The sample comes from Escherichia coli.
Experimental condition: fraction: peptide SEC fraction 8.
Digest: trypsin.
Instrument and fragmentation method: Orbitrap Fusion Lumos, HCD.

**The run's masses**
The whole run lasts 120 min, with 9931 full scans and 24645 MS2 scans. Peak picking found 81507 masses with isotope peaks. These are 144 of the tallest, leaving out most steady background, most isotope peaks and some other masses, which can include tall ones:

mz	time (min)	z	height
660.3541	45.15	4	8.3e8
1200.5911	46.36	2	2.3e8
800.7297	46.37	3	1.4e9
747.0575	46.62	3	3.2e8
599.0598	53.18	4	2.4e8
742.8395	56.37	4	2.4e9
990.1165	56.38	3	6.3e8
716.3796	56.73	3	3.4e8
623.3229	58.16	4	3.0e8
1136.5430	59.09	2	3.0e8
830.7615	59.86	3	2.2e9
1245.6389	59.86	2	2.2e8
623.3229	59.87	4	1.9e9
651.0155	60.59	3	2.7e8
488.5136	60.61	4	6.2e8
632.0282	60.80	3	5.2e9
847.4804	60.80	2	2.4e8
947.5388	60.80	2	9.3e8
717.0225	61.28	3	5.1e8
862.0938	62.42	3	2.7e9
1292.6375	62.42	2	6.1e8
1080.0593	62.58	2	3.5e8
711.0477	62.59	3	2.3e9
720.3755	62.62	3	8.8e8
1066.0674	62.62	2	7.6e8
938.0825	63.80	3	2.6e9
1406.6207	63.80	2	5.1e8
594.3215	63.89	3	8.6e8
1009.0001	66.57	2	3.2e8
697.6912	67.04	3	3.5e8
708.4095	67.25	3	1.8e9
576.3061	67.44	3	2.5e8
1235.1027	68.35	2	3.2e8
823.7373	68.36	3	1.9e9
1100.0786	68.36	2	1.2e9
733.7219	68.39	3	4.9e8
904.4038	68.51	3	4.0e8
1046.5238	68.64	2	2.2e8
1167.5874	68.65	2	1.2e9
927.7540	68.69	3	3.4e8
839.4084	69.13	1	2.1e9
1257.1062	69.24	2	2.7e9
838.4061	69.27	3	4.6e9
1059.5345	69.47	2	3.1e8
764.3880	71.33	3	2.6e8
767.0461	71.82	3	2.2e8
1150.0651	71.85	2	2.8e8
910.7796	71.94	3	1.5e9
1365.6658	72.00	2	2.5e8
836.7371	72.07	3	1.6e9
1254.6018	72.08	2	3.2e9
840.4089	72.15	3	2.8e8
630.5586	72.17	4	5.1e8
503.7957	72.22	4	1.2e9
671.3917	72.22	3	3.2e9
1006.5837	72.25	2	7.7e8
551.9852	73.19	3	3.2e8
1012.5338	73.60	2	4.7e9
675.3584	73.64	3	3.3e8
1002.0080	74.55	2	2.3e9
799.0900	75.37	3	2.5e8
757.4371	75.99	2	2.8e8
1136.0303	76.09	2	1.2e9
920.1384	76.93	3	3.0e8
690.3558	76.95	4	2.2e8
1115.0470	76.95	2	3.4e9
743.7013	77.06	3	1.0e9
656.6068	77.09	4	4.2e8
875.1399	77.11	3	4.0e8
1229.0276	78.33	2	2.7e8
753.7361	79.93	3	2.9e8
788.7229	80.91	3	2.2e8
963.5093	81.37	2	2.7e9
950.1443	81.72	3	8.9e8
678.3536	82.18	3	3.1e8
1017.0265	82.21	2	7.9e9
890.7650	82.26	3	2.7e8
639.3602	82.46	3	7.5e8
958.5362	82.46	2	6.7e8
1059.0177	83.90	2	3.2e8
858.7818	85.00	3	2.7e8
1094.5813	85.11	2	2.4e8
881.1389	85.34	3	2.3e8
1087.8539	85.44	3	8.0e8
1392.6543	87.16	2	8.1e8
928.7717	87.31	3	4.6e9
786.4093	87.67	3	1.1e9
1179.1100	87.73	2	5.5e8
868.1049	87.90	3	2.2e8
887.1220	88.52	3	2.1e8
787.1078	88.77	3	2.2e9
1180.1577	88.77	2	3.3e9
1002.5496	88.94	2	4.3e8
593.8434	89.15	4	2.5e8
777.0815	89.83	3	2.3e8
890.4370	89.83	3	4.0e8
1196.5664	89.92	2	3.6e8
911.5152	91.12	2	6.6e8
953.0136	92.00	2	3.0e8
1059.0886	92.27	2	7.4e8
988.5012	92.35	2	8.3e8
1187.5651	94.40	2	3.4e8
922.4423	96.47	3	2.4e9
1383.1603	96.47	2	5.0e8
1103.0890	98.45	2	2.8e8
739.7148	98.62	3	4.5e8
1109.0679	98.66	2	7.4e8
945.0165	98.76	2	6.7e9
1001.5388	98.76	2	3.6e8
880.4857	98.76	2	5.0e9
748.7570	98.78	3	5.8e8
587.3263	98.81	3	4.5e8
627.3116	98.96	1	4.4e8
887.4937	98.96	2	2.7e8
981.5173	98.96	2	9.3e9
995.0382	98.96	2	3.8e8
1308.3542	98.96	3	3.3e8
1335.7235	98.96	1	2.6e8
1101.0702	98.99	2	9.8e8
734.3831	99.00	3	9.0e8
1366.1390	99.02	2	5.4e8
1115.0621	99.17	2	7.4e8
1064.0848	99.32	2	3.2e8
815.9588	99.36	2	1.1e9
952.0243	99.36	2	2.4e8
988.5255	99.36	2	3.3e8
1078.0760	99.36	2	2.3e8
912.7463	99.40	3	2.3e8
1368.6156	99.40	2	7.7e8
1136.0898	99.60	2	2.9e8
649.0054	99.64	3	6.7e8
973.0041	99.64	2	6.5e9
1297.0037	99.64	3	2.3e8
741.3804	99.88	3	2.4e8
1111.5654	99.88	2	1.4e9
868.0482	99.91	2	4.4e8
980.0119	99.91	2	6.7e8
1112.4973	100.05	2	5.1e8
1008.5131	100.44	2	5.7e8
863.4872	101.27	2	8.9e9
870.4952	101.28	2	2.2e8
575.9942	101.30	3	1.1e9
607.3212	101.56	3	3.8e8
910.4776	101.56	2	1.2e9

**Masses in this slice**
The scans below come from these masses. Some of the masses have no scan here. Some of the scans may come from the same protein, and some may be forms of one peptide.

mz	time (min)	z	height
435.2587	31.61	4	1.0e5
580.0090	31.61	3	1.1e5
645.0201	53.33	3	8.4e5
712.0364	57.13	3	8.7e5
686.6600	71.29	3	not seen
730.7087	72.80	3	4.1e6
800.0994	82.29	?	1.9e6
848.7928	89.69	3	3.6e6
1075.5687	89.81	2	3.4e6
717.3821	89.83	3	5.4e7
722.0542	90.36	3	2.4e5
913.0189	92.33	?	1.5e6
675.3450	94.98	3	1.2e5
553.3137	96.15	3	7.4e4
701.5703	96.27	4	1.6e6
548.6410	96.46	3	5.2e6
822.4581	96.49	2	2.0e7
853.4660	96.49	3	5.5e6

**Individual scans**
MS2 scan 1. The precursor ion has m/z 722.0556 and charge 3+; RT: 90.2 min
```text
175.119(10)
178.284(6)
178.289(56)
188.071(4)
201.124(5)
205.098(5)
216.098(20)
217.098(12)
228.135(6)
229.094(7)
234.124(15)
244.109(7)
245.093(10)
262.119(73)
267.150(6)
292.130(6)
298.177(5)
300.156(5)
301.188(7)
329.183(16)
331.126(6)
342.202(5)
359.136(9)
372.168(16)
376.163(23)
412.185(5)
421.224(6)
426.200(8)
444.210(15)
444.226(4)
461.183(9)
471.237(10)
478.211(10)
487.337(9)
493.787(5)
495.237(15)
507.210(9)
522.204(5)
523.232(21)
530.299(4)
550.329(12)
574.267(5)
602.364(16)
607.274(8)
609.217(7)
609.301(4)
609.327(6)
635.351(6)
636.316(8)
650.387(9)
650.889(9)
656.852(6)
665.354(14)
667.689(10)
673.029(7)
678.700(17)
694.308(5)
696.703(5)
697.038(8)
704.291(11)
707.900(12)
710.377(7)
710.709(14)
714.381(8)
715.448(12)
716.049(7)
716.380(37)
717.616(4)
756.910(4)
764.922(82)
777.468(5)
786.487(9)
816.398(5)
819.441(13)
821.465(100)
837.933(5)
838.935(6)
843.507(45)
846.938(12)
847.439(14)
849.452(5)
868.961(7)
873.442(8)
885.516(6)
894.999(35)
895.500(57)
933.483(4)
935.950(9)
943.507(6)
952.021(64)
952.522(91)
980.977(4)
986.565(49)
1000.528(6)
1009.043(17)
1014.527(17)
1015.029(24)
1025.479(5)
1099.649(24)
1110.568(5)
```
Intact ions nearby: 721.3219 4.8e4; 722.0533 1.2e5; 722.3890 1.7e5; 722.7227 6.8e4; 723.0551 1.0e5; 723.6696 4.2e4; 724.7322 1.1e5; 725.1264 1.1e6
Fragment assignments: [(821.47, "y15++"), (952.52, "y17++ M+1"), (764.92, "y14++"), (262.12, "b2+"), (952.02, "y17++"), (895.50, "y16++ M+1"), (986.57, "y9+"), (843.51, "y8+"), (716.38, "prec-NH3+++"), (895.00, "y16++"), (1099.65, "y10+"), (376.16, "b3+"), (523.23, "b4+"), (1009.04, "y18++"), (602.36, "y5+"), (234.12, "a2+"), (495.24, "a4+"), (707.90, "y13++"), (550.33, "y10++"), (715.45, "y6+"), (175.12, "y1+"), (245.09, "b2-NH3+"), (650.89, "y12++ M+1"), (359.14, "b3-NH3+"), (650.39, "y12++"), (487.34, "y4+"), (786.49, "y7+"), (636.32, "b5+"), (244.11, "b2-H2O+"), (229.09, "internal-NN"), (673.03, "y18+++"), (716.05, "prec-H2O+++"), (1000.53, "y18-NH3++"), (228.14, "internal-IN"), (943.51, "y17-NH3++"), (201.12, "internal-SL"), (493.79, "y9++"), (300.16, "internal-AID")]
Interpretation: FNNFINDSLLE(me)GAIDALKR, probability 0.90
Source protein: 6,7-dimethyl-8-ribityllumazine synthase (ribH, P61717)

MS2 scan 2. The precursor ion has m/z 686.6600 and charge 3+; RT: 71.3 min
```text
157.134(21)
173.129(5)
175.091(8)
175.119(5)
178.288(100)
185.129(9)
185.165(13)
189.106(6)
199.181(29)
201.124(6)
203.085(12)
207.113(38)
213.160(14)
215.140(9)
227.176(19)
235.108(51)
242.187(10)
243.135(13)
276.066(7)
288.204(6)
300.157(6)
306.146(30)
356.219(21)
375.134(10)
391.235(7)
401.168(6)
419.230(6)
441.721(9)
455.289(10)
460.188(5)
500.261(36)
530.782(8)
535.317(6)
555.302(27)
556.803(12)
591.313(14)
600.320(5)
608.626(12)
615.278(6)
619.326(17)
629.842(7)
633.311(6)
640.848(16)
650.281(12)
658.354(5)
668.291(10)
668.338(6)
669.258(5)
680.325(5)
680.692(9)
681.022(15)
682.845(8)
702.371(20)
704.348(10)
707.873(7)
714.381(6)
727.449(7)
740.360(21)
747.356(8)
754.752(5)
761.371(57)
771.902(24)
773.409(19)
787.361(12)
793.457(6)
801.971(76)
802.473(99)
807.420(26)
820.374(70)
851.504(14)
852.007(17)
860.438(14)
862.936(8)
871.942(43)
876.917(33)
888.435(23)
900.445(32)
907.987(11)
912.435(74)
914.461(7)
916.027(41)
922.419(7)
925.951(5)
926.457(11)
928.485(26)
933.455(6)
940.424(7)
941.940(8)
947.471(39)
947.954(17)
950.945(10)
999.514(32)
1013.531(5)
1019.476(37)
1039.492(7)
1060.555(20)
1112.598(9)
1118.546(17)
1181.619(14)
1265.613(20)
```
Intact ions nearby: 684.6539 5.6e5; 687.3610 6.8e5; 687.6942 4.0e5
Fragment assignments: [(912.44, "y16++"), (820.37, "y14++"), (235.11, "b2+"), (207.11, "a2+"), (1019.48, "y9+"), (876.92, "y15++"), (306.15, "b3+"), (555.30, "y5+"), (888.44, "y8+"), (740.36, "y13++"), (1265.61, "y11+"), (702.37, "y6+"), (773.41, "y7+"), (1118.55, "y10+"), (947.95, "y17++"), (608.63, "y16+++"), (375.13, "internal-C(cam)DV"), (682.85, "y12++"), (922.42, "b8-H2O+"), (391.24, "a4+"), (940.42, "b8+"), (1039.49, "b9+"), (633.31, "y11++"), (419.23, "b4+"), (460.19, "internal-ALC(cam)D")]
Interpretation: YAALC(cam)DVFVMDAFGTAHR(me), probability 0.40
Source protein: Phosphoglycerate kinase (pgk, Q8XD03), if the peptide is right

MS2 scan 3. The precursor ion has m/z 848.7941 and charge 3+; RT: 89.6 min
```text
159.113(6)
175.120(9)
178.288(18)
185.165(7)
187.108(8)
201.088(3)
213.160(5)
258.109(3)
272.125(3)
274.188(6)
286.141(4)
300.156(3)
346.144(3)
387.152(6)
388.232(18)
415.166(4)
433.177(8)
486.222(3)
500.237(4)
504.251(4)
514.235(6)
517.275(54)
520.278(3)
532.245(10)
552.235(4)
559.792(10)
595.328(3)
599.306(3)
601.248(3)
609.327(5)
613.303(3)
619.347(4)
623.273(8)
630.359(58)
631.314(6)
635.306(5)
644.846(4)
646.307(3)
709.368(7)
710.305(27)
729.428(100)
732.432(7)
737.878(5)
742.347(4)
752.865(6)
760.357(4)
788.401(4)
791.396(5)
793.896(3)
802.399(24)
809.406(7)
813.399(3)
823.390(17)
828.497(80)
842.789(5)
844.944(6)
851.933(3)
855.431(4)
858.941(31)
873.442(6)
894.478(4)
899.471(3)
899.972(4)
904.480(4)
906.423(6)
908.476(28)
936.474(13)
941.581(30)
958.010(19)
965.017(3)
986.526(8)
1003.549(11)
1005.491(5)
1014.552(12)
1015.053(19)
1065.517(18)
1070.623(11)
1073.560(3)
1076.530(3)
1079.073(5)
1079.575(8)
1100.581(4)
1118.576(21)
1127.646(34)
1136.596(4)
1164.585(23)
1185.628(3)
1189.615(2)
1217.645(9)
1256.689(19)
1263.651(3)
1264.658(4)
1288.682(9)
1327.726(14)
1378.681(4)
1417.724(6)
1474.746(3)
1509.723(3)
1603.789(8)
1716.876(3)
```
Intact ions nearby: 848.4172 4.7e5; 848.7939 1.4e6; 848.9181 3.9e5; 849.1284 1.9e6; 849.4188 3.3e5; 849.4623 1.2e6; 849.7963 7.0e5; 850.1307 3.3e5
Fragment assignments: [(729.43, "y6+"), (828.50, "y7+"), (630.36, "y5+"), (517.28, "y4+"), (1127.65, "y10+"), (858.94, "b16++"), (941.58, "y8+"), (908.48, "b17++"), (802.40, "b15++"), (1118.58, "b10+"), (1015.05, "b19++ M+1"), (1256.69, "y11+"), (958.01, "b18++"), (388.23, "y3+"), (1327.73, "y12+"), (1014.55, "b19++"), (1003.55, "b9+"), (1070.62, "y9+"), (559.79, "b10++"), (1217.65, "b11+"), (1288.68, "b12+"), (175.12, "y1+"), (986.53, "b9-NH3+"), (1603.79, "b15+"), (1079.58, "b20++ M+1"), (732.43, "b6+"), (709.37, "b13++"), (185.17, "a2+"), (274.19, "y2+"), (1417.72, "b13+"), (387.15, "internal-DGVD"), (737.88, "b14++"), (842.79, "prec-H2O+++"), (1079.07, "b20++"), (609.33, "b11++"), (213.16, "b2+"), (904.48, "b8+"), (899.97, "b17-H2O++ M+1"), (644.85, "b12++"), (619.35, "b5+"), (286.14, "internal-LDG"), (300.16, "internal-VAE"), (201.09, "internal-AE"), (1716.88, "b16+"), (520.28, "internal-KDYL"), (1185.63, "b22++"), (899.47, "b17-H2O++"), (272.13, "internal-DGV"), (258.11, "internal-AEG"), (1474.75, "b14+")]
Interpretation: LVKDYLDGVDVAEGELVVLENVR, probability 0.99
Source protein: Phosphoglycerate kinase (pgk, Q8XD03)

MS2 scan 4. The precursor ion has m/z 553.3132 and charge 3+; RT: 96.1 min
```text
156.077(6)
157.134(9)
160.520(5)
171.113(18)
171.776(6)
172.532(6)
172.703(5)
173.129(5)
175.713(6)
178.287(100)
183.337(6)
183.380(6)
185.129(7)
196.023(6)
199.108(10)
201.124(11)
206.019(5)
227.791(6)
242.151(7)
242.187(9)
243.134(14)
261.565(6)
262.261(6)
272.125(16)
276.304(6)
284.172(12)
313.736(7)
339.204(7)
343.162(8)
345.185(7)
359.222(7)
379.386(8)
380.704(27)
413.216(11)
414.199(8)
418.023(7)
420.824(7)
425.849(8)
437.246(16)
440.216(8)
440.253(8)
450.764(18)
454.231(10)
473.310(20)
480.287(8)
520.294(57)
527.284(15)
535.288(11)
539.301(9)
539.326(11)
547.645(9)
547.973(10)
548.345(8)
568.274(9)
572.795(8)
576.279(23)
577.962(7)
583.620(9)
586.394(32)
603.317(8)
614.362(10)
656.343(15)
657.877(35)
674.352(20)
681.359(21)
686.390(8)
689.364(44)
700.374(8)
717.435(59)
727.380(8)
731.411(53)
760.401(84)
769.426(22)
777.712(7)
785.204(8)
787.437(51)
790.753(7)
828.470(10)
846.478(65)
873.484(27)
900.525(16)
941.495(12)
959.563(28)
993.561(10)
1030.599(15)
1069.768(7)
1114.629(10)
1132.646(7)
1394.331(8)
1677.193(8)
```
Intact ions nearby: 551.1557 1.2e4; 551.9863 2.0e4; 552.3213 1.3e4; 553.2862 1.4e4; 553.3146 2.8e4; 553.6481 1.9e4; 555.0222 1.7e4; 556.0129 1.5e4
Fragment assignments: [(846.48, "y7+"), (717.44, "y6+"), (586.39, "y5+"), (959.56, "y8+"), (681.36, "b8-H2O+"), (473.31, "y4+"), (272.13, "b3+"), (1030.60, "y9+"), (527.28, "b6+"), (941.50, "b10+"), (1114.63, "y10-NH3+"), (614.36, "y11-NH3++"), (828.47, "y7-H2O+"), (242.19, "y2-H2O+"), (414.20, "b5+"), (480.29, "y8++"), (343.16, "b4+"), (359.22, "y6++")]
Interpretation: GAE(me)AALTALEMINVLK, probability 0.85
Source protein: 6,7-dimethyl-8-ribityllumazine synthase (ribH, P61717)

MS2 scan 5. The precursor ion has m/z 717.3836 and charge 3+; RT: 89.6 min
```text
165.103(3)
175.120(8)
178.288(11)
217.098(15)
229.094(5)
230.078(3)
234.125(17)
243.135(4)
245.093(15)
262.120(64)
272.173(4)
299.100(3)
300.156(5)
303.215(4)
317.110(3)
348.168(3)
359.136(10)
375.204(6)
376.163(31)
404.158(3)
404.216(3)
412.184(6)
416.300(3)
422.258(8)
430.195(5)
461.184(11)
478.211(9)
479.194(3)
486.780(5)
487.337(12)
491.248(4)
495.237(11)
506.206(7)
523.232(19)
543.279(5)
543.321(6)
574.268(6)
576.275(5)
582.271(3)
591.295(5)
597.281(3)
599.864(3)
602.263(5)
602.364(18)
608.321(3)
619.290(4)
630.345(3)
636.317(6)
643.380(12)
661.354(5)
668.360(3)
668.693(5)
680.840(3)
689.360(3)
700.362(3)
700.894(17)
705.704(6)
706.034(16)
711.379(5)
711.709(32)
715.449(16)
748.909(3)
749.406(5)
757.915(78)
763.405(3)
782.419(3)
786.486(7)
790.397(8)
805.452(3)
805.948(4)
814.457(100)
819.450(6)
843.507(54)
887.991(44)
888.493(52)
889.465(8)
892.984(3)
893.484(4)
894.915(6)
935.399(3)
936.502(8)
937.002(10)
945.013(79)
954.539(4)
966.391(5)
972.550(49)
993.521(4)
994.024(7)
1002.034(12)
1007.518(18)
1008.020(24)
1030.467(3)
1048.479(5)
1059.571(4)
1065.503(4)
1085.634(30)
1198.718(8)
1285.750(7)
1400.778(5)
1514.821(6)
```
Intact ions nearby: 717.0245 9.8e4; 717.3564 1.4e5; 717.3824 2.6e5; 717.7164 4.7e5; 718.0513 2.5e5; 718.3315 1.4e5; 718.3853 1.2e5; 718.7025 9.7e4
Relative to scan 1, the neutral mass is about 14.02 Da lighter. Recurring here: scan 1's b4+, b5+, y1+, y4+, y5+, y6+, y7+ and y8+. Moved by the same mass, divided by the ion's charge: scan 1's y9+ to 972.55, y9++ to 486.78, y10+ to 1085.63, y10++ to 543.32, y12++ to 643.38.
Fragment assignments: [(814.46, "y15++"), (945.01, "y17++"), (757.92, "y14++"), (262.12, "b2+"), (843.51, "y8+"), (888.49, "y16++ M+1"), (972.55, "y9+"), (887.99, "y16++"), (711.71, "prec-NH3+++"), (376.16, "b3+"), (1085.63, "y10+"), (523.23, "b4+"), (602.36, "y5+"), (700.89, "y13++"), (234.13, "a2+"), (715.45, "y6+"), (245.09, "b2-NH3+"), (1002.03, "y18++"), (643.38, "y12++"), (487.34, "y4+"), (495.24, "a4+"), (937.00, "y17-NH3++ M+1"), (359.14, "b3-NH3+"), (936.50, "y17-NH3++"), (1198.72, "y11+"), (422.26, "y8++"), (175.12, "y1+"), (786.49, "y7+"), (1285.75, "y12+"), (506.21, "b4-NH3+"), (994.02, "y18-NH3++ M+1"), (1514.82, "y14+"), (543.32, "y10++"), (636.32, "b5+"), (375.20, "internal-NFI"), (749.41, "y14-NH3++"), (430.20, "internal-INDS"), (229.09, "internal-NN"), (668.69, "y18+++ M+1"), (1048.48, "b9-NH3+"), (1400.78, "y13+"), (486.78, "y9++"), (711.38, "prec-H2O+++"), (300.16, "internal-LEG"), (1065.50, "b9+"), (619.29, "b5-NH3+"), (993.52, "y18-NH3++"), (954.54, "y9-H2O+"), (805.95, "y15-NH3++"), (303.22, "y2+"), (243.14, "internal-LE"), (599.86, "y11++"), (299.10, "internal-NDS-H2O"), (748.91, "y14-H2O++"), (317.11, "internal-NDS"), (630.35, "y17+++"), (608.32, "a5+"), (230.08, "internal-ND"), (416.30, "y3+"), (935.40, "b8-NH3+"), (805.45, "y15-H2O++"), (668.36, "y18+++"), (348.17, "a3+")]
Interpretation: FNNFINDSLLEGAIDALKR, probability 0.99
Source protein: 6,7-dimethyl-8-ribityllumazine synthase (ribH, P61717)

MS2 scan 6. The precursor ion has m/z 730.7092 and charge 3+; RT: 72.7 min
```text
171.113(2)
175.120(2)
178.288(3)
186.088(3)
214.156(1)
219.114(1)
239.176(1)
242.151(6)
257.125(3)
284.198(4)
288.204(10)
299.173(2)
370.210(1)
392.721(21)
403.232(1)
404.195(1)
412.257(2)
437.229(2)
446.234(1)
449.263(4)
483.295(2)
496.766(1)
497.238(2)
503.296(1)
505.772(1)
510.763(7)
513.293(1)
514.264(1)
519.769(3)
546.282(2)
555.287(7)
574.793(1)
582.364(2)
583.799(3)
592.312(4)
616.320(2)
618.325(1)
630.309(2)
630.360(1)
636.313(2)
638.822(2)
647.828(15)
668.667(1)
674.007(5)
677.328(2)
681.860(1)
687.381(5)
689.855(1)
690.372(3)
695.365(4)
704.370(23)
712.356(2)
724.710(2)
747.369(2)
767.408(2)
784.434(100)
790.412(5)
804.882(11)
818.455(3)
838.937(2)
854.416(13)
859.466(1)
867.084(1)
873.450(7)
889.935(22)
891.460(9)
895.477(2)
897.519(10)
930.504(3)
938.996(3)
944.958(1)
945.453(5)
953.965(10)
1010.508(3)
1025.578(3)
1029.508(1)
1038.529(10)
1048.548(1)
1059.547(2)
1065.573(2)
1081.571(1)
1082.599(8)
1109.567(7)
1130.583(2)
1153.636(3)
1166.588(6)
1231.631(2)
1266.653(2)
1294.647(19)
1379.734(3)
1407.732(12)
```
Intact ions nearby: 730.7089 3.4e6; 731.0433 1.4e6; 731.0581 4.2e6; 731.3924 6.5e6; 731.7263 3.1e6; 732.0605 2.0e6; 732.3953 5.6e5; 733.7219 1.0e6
Fragment assignments: [(889.94, "y16++"), (854.42, "y15++"), (804.88, "y14++"), (953.97, "y17++"), (945.45, "y17-NH3++"), (674.01, "y18+++"), (284.20, "b3+"), (1010.51, "y18++"), (930.50, "y8+"), (175.12, "y1+"), (1130.58, "y10+"), (483.30, "b5+"), (1231.63, "y11+"), (747.37, "y13++"), (171.11, "b2+"), (636.31, "y17+++"), (1059.55, "y9+"), (724.71, "prec-H2O+++"), (412.26, "b4+"), (616.32, "y11++"), (299.17, "internal-QAV"), (582.36, "b6+"), (689.86, "y12++"), (618.33, "y5+"), (944.96, "y17-H2O++"), (859.47, "y7+"), (503.30, "y4+")]
Interpretation: GLLQAVDDFTAEAQLDKAER, probability 0.99
Source protein: Nucleoid-associated protein YejK (yejK, Q8XE68)
Probably co-isolated: IREDYLTFAGQLPGNLDIR (3+), giving y2+ 288.20, y3+ 403.23, b4+ 514.26, y5+ 630.36, b5+ 677.33, y6+ 687.38, y7+ 784.43, b6+ 790.41, b7+ 891.46, y8+ 897.52, y9+ 1025.58, b8+ 1038.53, y10+ 1082.60, b9+ 1109.57, y11+ 1153.64, b10+ 1166.59, b11+ 1294.65, b12+ 1407.73

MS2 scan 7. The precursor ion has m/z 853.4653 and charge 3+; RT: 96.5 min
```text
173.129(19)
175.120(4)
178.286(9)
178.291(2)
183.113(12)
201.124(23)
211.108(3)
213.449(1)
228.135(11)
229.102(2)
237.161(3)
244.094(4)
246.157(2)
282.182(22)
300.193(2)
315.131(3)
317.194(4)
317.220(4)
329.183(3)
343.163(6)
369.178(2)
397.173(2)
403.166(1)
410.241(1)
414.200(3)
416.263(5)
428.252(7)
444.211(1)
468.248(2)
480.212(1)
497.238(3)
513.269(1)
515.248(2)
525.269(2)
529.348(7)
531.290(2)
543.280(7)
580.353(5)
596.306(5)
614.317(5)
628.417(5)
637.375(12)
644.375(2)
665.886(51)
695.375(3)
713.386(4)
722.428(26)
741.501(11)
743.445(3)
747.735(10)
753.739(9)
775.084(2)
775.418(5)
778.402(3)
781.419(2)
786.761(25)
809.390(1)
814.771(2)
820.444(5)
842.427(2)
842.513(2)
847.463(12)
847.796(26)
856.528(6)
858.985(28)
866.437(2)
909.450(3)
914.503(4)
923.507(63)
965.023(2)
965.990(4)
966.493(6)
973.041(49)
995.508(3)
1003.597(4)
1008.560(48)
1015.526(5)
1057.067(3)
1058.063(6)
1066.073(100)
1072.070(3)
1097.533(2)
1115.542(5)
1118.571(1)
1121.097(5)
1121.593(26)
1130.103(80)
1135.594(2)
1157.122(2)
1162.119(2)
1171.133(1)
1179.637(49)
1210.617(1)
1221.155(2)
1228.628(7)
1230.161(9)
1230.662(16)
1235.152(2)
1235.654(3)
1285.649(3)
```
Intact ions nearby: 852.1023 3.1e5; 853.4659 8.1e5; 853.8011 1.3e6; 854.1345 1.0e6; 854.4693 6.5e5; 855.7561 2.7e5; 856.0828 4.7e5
Fragment assignments: [(847.80, "prec-NH3+++"), (847.46, "b7+"), (175.12, "y1+"), (743.45, "y6+"), (842.51, "y7+"), (531.29, "y4+"), (644.38, "y5+"), (1118.57, "b10+")]
Interpretation: LVKDYLDGVDVAEGELVVLE(me)NVR, probability 0.35
Source protein: Phosphoglycerate kinase (pgk, Q8XD03), if the peptide is right

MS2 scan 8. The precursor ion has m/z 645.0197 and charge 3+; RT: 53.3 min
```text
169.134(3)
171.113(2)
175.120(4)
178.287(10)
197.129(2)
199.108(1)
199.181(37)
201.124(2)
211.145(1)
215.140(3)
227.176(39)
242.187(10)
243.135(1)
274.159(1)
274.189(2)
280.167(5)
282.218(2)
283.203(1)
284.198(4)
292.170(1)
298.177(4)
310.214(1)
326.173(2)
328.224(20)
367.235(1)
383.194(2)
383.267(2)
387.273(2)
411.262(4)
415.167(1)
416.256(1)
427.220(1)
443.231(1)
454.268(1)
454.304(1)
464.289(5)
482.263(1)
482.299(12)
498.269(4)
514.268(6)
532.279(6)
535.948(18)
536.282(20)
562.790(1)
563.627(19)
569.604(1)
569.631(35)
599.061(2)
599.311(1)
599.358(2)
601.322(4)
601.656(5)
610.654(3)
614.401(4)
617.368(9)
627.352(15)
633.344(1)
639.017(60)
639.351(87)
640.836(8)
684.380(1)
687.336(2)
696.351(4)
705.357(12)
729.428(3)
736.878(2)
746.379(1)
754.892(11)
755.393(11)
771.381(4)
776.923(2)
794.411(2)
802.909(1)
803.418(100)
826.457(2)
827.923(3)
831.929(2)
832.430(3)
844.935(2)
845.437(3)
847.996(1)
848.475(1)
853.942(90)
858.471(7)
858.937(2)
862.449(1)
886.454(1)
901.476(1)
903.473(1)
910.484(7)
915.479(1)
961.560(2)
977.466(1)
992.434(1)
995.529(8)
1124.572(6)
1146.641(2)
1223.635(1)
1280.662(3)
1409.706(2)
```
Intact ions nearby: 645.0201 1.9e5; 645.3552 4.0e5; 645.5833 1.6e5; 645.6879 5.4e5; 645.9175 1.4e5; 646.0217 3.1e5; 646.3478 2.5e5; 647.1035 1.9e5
Fragment assignments: [(803.42, "y14++"), (853.94, "y15++"), (639.35, "prec-NH3+++"), (639.02, "prec-H2O+++"), (227.18, "b2+"), (199.18, "a2+"), (569.63, "y15+++"), (328.22, "b3+"), (536.28, "y14+++ M+1"), (535.95, "y14+++"), (705.36, "y12++"), (755.39, "y13++ M+1"), (754.89, "y13++"), (995.53, "y8+"), (640.84, "y11++"), (910.48, "y16++"), (858.47, "y7+"), (1124.57, "y9+"), (280.17, "internal-TPV-H2O"), (614.40, "y5+"), (411.26, "internal-LTPV"), (696.35, "y12-H2O++"), (298.18, "internal-TPV"), (498.27, "y8++"), (175.12, "y1+"), (169.13, "internal-PV-CO"), (1280.66, "y11+"), (215.14, "internal-LT"), (729.43, "y6+"), (845.44, "y15-NH3++"), (197.13, "internal-PV"), (171.11, "internal-TP-CO"), (326.17, "internal-PVE"), (1409.71, "y12+"), (274.19, "y2+"), (387.27, "y3+"), (383.19, "internal-PVEG"), (844.94, "y15-H2O++"), (794.41, "y14-H2O++"), (482.26, "internal-PVEGV"), (199.11, "internal-TP"), (901.48, "y16-H2O++"), (427.22, "internal-TPVE"), (746.38, "y13-NH3++"), (562.79, "y9++"), (310.21, "b3-H2O+"), (1223.64, "y10+")]
Interpretation: LLTPVEGVEHEDNLIVR, probability 0.99
Source protein: 4-diphosphocytidyl-2-C-methyl-D-erythritol kinase (ispE, P62616)

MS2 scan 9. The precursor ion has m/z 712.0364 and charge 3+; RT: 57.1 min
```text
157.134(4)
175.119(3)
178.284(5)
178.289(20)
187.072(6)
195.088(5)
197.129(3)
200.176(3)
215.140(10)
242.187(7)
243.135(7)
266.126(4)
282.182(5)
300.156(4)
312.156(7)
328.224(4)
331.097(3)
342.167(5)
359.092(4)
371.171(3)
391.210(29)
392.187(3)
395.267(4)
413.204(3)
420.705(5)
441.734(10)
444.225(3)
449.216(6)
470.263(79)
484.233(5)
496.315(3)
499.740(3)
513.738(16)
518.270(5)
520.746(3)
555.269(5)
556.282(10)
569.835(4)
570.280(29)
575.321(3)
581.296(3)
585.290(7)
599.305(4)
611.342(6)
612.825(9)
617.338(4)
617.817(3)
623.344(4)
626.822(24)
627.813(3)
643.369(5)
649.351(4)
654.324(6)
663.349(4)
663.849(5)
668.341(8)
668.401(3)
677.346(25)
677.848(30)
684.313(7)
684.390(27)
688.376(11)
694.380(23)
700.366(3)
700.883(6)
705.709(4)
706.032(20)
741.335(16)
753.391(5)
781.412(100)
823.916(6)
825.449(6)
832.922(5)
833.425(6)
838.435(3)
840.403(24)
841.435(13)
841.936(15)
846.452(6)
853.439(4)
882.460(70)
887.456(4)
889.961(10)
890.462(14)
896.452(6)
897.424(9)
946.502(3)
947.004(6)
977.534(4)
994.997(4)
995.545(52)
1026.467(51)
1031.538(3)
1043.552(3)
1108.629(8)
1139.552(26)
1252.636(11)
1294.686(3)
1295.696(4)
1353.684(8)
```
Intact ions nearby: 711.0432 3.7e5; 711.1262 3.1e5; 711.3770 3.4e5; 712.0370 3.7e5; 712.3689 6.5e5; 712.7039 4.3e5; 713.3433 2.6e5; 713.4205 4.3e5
Fragment assignments: [(781.41, "y7+"), (470.26, "y4+"), (882.46, "y8+"), (995.55, "y9+"), (1026.47, "b11+"), (677.85, "b14++ M+1"), (570.28, "b12++"), (391.21, "y7++"), (1139.55, "b12+"), (677.35, "b14++"), (840.40, "b9+"), (626.82, "b13++"), (706.03, "prec-H2O+++"), (513.74, "b11++"), (741.34, "b8+"), (890.46, "y17-H2O++"), (688.38, "y13-H2O++"), (1252.64, "b13+"), (441.73, "y8++"), (215.14, "internal-LT"), (897.42, "b10+"), (1108.63, "y10+"), (668.34, "b14-H2O++"), (1353.68, "b14+"), (585.29, "y5+"), (684.31, "b7+"), (243.14, "internal-EI"), (312.16, "internal-PVD"), (823.92, "b17-H2O++"), (833.43, "b17++ M+1"), (449.22, "b10++"), (187.07, "internal-EG"), (555.27, "b6+"), (484.23, "b5+"), (832.92, "b17++"), (420.71, "b9++"), (195.09, "b2+"), (300.16, "internal-GEI"), (977.53, "y9-H2O+"), (328.22, "internal-ILT"), (266.13, "b3+"), (1295.70, "y12+ M+1"), (1294.69, "y12+"), (197.13, "internal-PV"), (413.20, "internal-TPVD"), (371.17, "b8++"), (617.82, "b13-H2O++")]
Interpretation: GHAAFAEGVGEILTPVDPPEK, probability 0.99
Source protein: 4-diphosphocytidyl-2-C-methyl-D-erythritol kinase (ispE, P62616)

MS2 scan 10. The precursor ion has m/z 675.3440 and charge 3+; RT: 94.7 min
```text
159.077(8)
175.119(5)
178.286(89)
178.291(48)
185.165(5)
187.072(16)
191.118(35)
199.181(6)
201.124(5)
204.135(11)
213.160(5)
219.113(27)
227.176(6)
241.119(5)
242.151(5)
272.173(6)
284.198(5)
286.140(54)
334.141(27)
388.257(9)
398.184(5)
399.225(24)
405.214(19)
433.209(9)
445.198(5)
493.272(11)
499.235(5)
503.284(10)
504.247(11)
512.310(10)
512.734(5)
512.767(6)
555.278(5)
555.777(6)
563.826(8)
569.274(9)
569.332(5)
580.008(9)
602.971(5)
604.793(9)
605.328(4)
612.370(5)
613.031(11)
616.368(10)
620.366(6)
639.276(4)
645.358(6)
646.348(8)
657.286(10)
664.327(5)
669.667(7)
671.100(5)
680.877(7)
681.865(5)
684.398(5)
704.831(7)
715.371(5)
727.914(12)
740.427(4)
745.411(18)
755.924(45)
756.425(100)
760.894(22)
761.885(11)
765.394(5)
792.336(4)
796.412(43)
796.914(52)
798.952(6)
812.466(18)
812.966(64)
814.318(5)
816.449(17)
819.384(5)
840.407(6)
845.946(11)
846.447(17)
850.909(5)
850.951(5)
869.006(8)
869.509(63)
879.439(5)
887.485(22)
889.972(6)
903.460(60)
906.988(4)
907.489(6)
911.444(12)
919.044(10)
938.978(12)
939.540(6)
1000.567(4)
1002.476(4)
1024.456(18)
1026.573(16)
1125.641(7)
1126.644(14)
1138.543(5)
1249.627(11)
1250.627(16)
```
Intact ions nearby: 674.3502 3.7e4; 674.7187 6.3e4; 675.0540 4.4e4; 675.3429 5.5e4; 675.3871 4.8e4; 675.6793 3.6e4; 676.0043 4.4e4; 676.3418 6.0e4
Fragment assignments: none
Interpretation: none found

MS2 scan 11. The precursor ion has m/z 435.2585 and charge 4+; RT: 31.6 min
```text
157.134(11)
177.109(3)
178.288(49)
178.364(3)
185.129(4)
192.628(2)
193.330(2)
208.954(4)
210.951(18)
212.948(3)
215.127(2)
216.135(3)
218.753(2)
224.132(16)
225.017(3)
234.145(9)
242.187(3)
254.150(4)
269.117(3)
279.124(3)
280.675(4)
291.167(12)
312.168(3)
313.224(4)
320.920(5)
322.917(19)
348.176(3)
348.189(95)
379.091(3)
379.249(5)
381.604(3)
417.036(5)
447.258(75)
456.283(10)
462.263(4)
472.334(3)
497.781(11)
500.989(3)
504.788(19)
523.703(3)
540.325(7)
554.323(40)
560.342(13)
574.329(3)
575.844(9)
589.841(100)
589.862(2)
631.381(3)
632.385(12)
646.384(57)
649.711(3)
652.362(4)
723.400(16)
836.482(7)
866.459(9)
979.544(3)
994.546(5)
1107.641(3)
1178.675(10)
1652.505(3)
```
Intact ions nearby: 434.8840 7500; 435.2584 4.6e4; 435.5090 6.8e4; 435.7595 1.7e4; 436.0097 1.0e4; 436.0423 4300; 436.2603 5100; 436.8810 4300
Fragment assignments: [(589.84, "b11++"), (348.19, "y4+"), (447.26, "y5+"), (646.38, "b12++"), (554.32, "b10++"), (504.79, "b9++"), (224.13, "y5++"), (560.34, "y6+"), (291.17, "y3+"), (157.13, "a2+"), (456.28, "b4+"), (1178.68, "b11+"), (234.15, "y2+"), (313.22, "b3+"), (280.68, "y6++"), (185.13, "b2+"), (652.36, "internal-PARPMV"), (216.14, "y2-H2O+"), (1107.64, "b10+"), (631.38, "y7+"), (242.19, "internal-LK"), (215.13, "y5-H2O++")]
Interpretation: ALKE(me)PARPMVAIVGGSK, probability 0.85
Source protein: Phosphoglycerate kinase (pgk, Q8XD03)

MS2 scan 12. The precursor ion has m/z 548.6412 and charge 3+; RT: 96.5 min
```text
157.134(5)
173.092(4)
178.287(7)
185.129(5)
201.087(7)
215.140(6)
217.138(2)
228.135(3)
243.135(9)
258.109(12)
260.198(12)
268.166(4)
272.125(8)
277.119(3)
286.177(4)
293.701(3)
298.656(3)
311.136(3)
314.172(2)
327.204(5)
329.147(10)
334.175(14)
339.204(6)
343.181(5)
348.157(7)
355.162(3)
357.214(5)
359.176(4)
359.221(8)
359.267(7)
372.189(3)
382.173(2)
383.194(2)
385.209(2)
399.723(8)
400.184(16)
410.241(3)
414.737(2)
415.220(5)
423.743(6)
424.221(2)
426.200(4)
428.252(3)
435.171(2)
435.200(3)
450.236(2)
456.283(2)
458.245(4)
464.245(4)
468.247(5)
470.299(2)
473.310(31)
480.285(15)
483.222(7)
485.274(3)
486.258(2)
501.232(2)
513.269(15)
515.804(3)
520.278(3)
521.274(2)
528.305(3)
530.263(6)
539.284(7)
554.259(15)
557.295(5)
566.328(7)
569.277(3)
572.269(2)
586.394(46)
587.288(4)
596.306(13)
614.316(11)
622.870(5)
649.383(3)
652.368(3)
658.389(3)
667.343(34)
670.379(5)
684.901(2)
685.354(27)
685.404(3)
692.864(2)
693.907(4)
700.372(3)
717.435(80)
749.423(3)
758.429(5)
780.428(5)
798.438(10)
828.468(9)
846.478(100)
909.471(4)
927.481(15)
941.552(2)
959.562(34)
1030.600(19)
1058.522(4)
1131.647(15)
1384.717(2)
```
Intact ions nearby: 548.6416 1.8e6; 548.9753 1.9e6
Compared with scan 4, this peptide measures about 14.02 Da lighter. Shared peaks include that scan's y4+, y5+, y6+, y6++, y7+, y8+, y8++ and y9+. Shifted by that mass: scan 4's b3+ to 258.11, b4+ to 329.15, b5+ to 400.18, b6+ to 513.27, b10+ to 927.48.
Fragment assignments: [(846.48, "y7+"), (717.44, "y6+"), (586.39, "y5+"), (959.56, "y8+"), (667.34, "b8-H2O+"), (473.31, "y4+"), (685.35, "b8+"), (1030.60, "y9+"), (400.18, "b5+"), (1131.65, "y10+"), (927.48, "b10+"), (513.27, "b6+"), (480.29, "y8++"), (596.31, "b7-H2O+"), (258.11, "b3+"), (260.20, "y2+"), (614.32, "b7+"), (798.44, "b9+"), (329.15, "b4+"), (828.47, "y7-H2O+"), (243.14, "internal-LE"), (359.22, "y6++"), (272.13, "internal-AEA"), (359.27, "y3+"), (201.09, "internal-AE"), (566.33, "y10++"), (423.74, "y7++"), (215.14, "internal-LT"), (780.43, "b9-H2O+"), (758.43, "y14++"), (327.20, "internal-INV"), (415.22, "internal-TALE"), (157.13, "internal-AL-CO"), (622.87, "y11++"), (357.21, "internal-AALT"), (185.13, "internal-AL"), (458.25, "internal-MINV"), (1058.52, "b11+"), (286.18, "internal-ALT"), (909.47, "b10-H2O+"), (173.09, "internal-TA"), (693.91, "y13++"), (359.18, "internal-MIN"), (268.17, "internal-ALT-H2O"), (649.38, "y12-H2O++"), (485.27, "a6+"), (749.42, "y14-H2O++"), (515.80, "y9++"), (372.19, "a5+"), (658.39, "y12++"), (685.40, "y13-H2O++ M+1"), (293.70, "y5++"), (228.14, "internal-IN"), (311.14, "b4-H2O+"), (684.90, "y13-H2O++"), (1384.72, "b14+"), (314.17, "internal-ALE"), (456.28, "y4-NH3+"), (382.17, "b5-H2O+"), (941.55, "y8-H2O+"), (385.21, "internal-EAAL"), (414.74, "y7-H2O++")]
Interpretation: GAEAALTALEMINVLK, probability 0.99
Source protein: 6,7-dimethyl-8-ribityllumazine synthase (ribH, P61717)

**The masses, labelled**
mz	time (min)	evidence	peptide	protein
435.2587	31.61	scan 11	ALKE(me)PARPMVAIVGGSK	pgk
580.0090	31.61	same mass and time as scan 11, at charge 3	ALKE(me)PARPMVAIVGGSK	pgk
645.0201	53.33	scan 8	LLTPVEGVEHEDNLIVR	ispE
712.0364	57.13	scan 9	GHAAFAEGVGEILTPVDPPEK	ispE
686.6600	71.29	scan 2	YAALC(cam)DVFVMDAFGTAHR(me) (only a guess)	pgk, if the peptide is right
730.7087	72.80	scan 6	GLLQAVDDFTAEAQLDKAER	yejK
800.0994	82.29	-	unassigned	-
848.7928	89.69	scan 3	LVKDYLDGVDVAEGELVVLENVR	pgk
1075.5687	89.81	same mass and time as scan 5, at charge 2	FNNFINDSLLEGAIDALKR	ribH
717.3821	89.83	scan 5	FNNFINDSLLEGAIDALKR	ribH
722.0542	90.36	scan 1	FNNFINDSLLE(me)GAIDALKR	ribH
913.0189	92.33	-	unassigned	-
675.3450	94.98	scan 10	unassigned	-
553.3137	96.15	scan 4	GAE(me)AALTALEMINVLK	ribH
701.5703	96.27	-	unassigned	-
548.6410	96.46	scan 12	GAEAALTALEMINVLK	ribH
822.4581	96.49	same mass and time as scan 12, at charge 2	GAEAALTALEMINVLK	ribH
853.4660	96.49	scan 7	LVKDYLDGVDVAEGELVVLE(me)NVR (only a guess)	pgk, if the peptide is right

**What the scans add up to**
- Scans 1, 4, 5 and 12: 2 peptides of 6,7-dimethyl-8-ribityllumazine synthase (ribH, P61717). These scans cover residues 22-40 and 137-152 of its 156 residues.
- Scans 3 and 11: 2 peptides of Phosphoglycerate kinase (pgk, Q8XD03). These scans cover residues 91-113 and 177-193 of its 387 residues. Scans 2 and 7 may belong here too.
- Scans 8 and 9: 2 peptides of 4-diphosphocytidyl-2-C-methyl-D-erythritol kinase (ispE, P62616). These scans cover residues 53-69 and 148-168 of its 283 residues.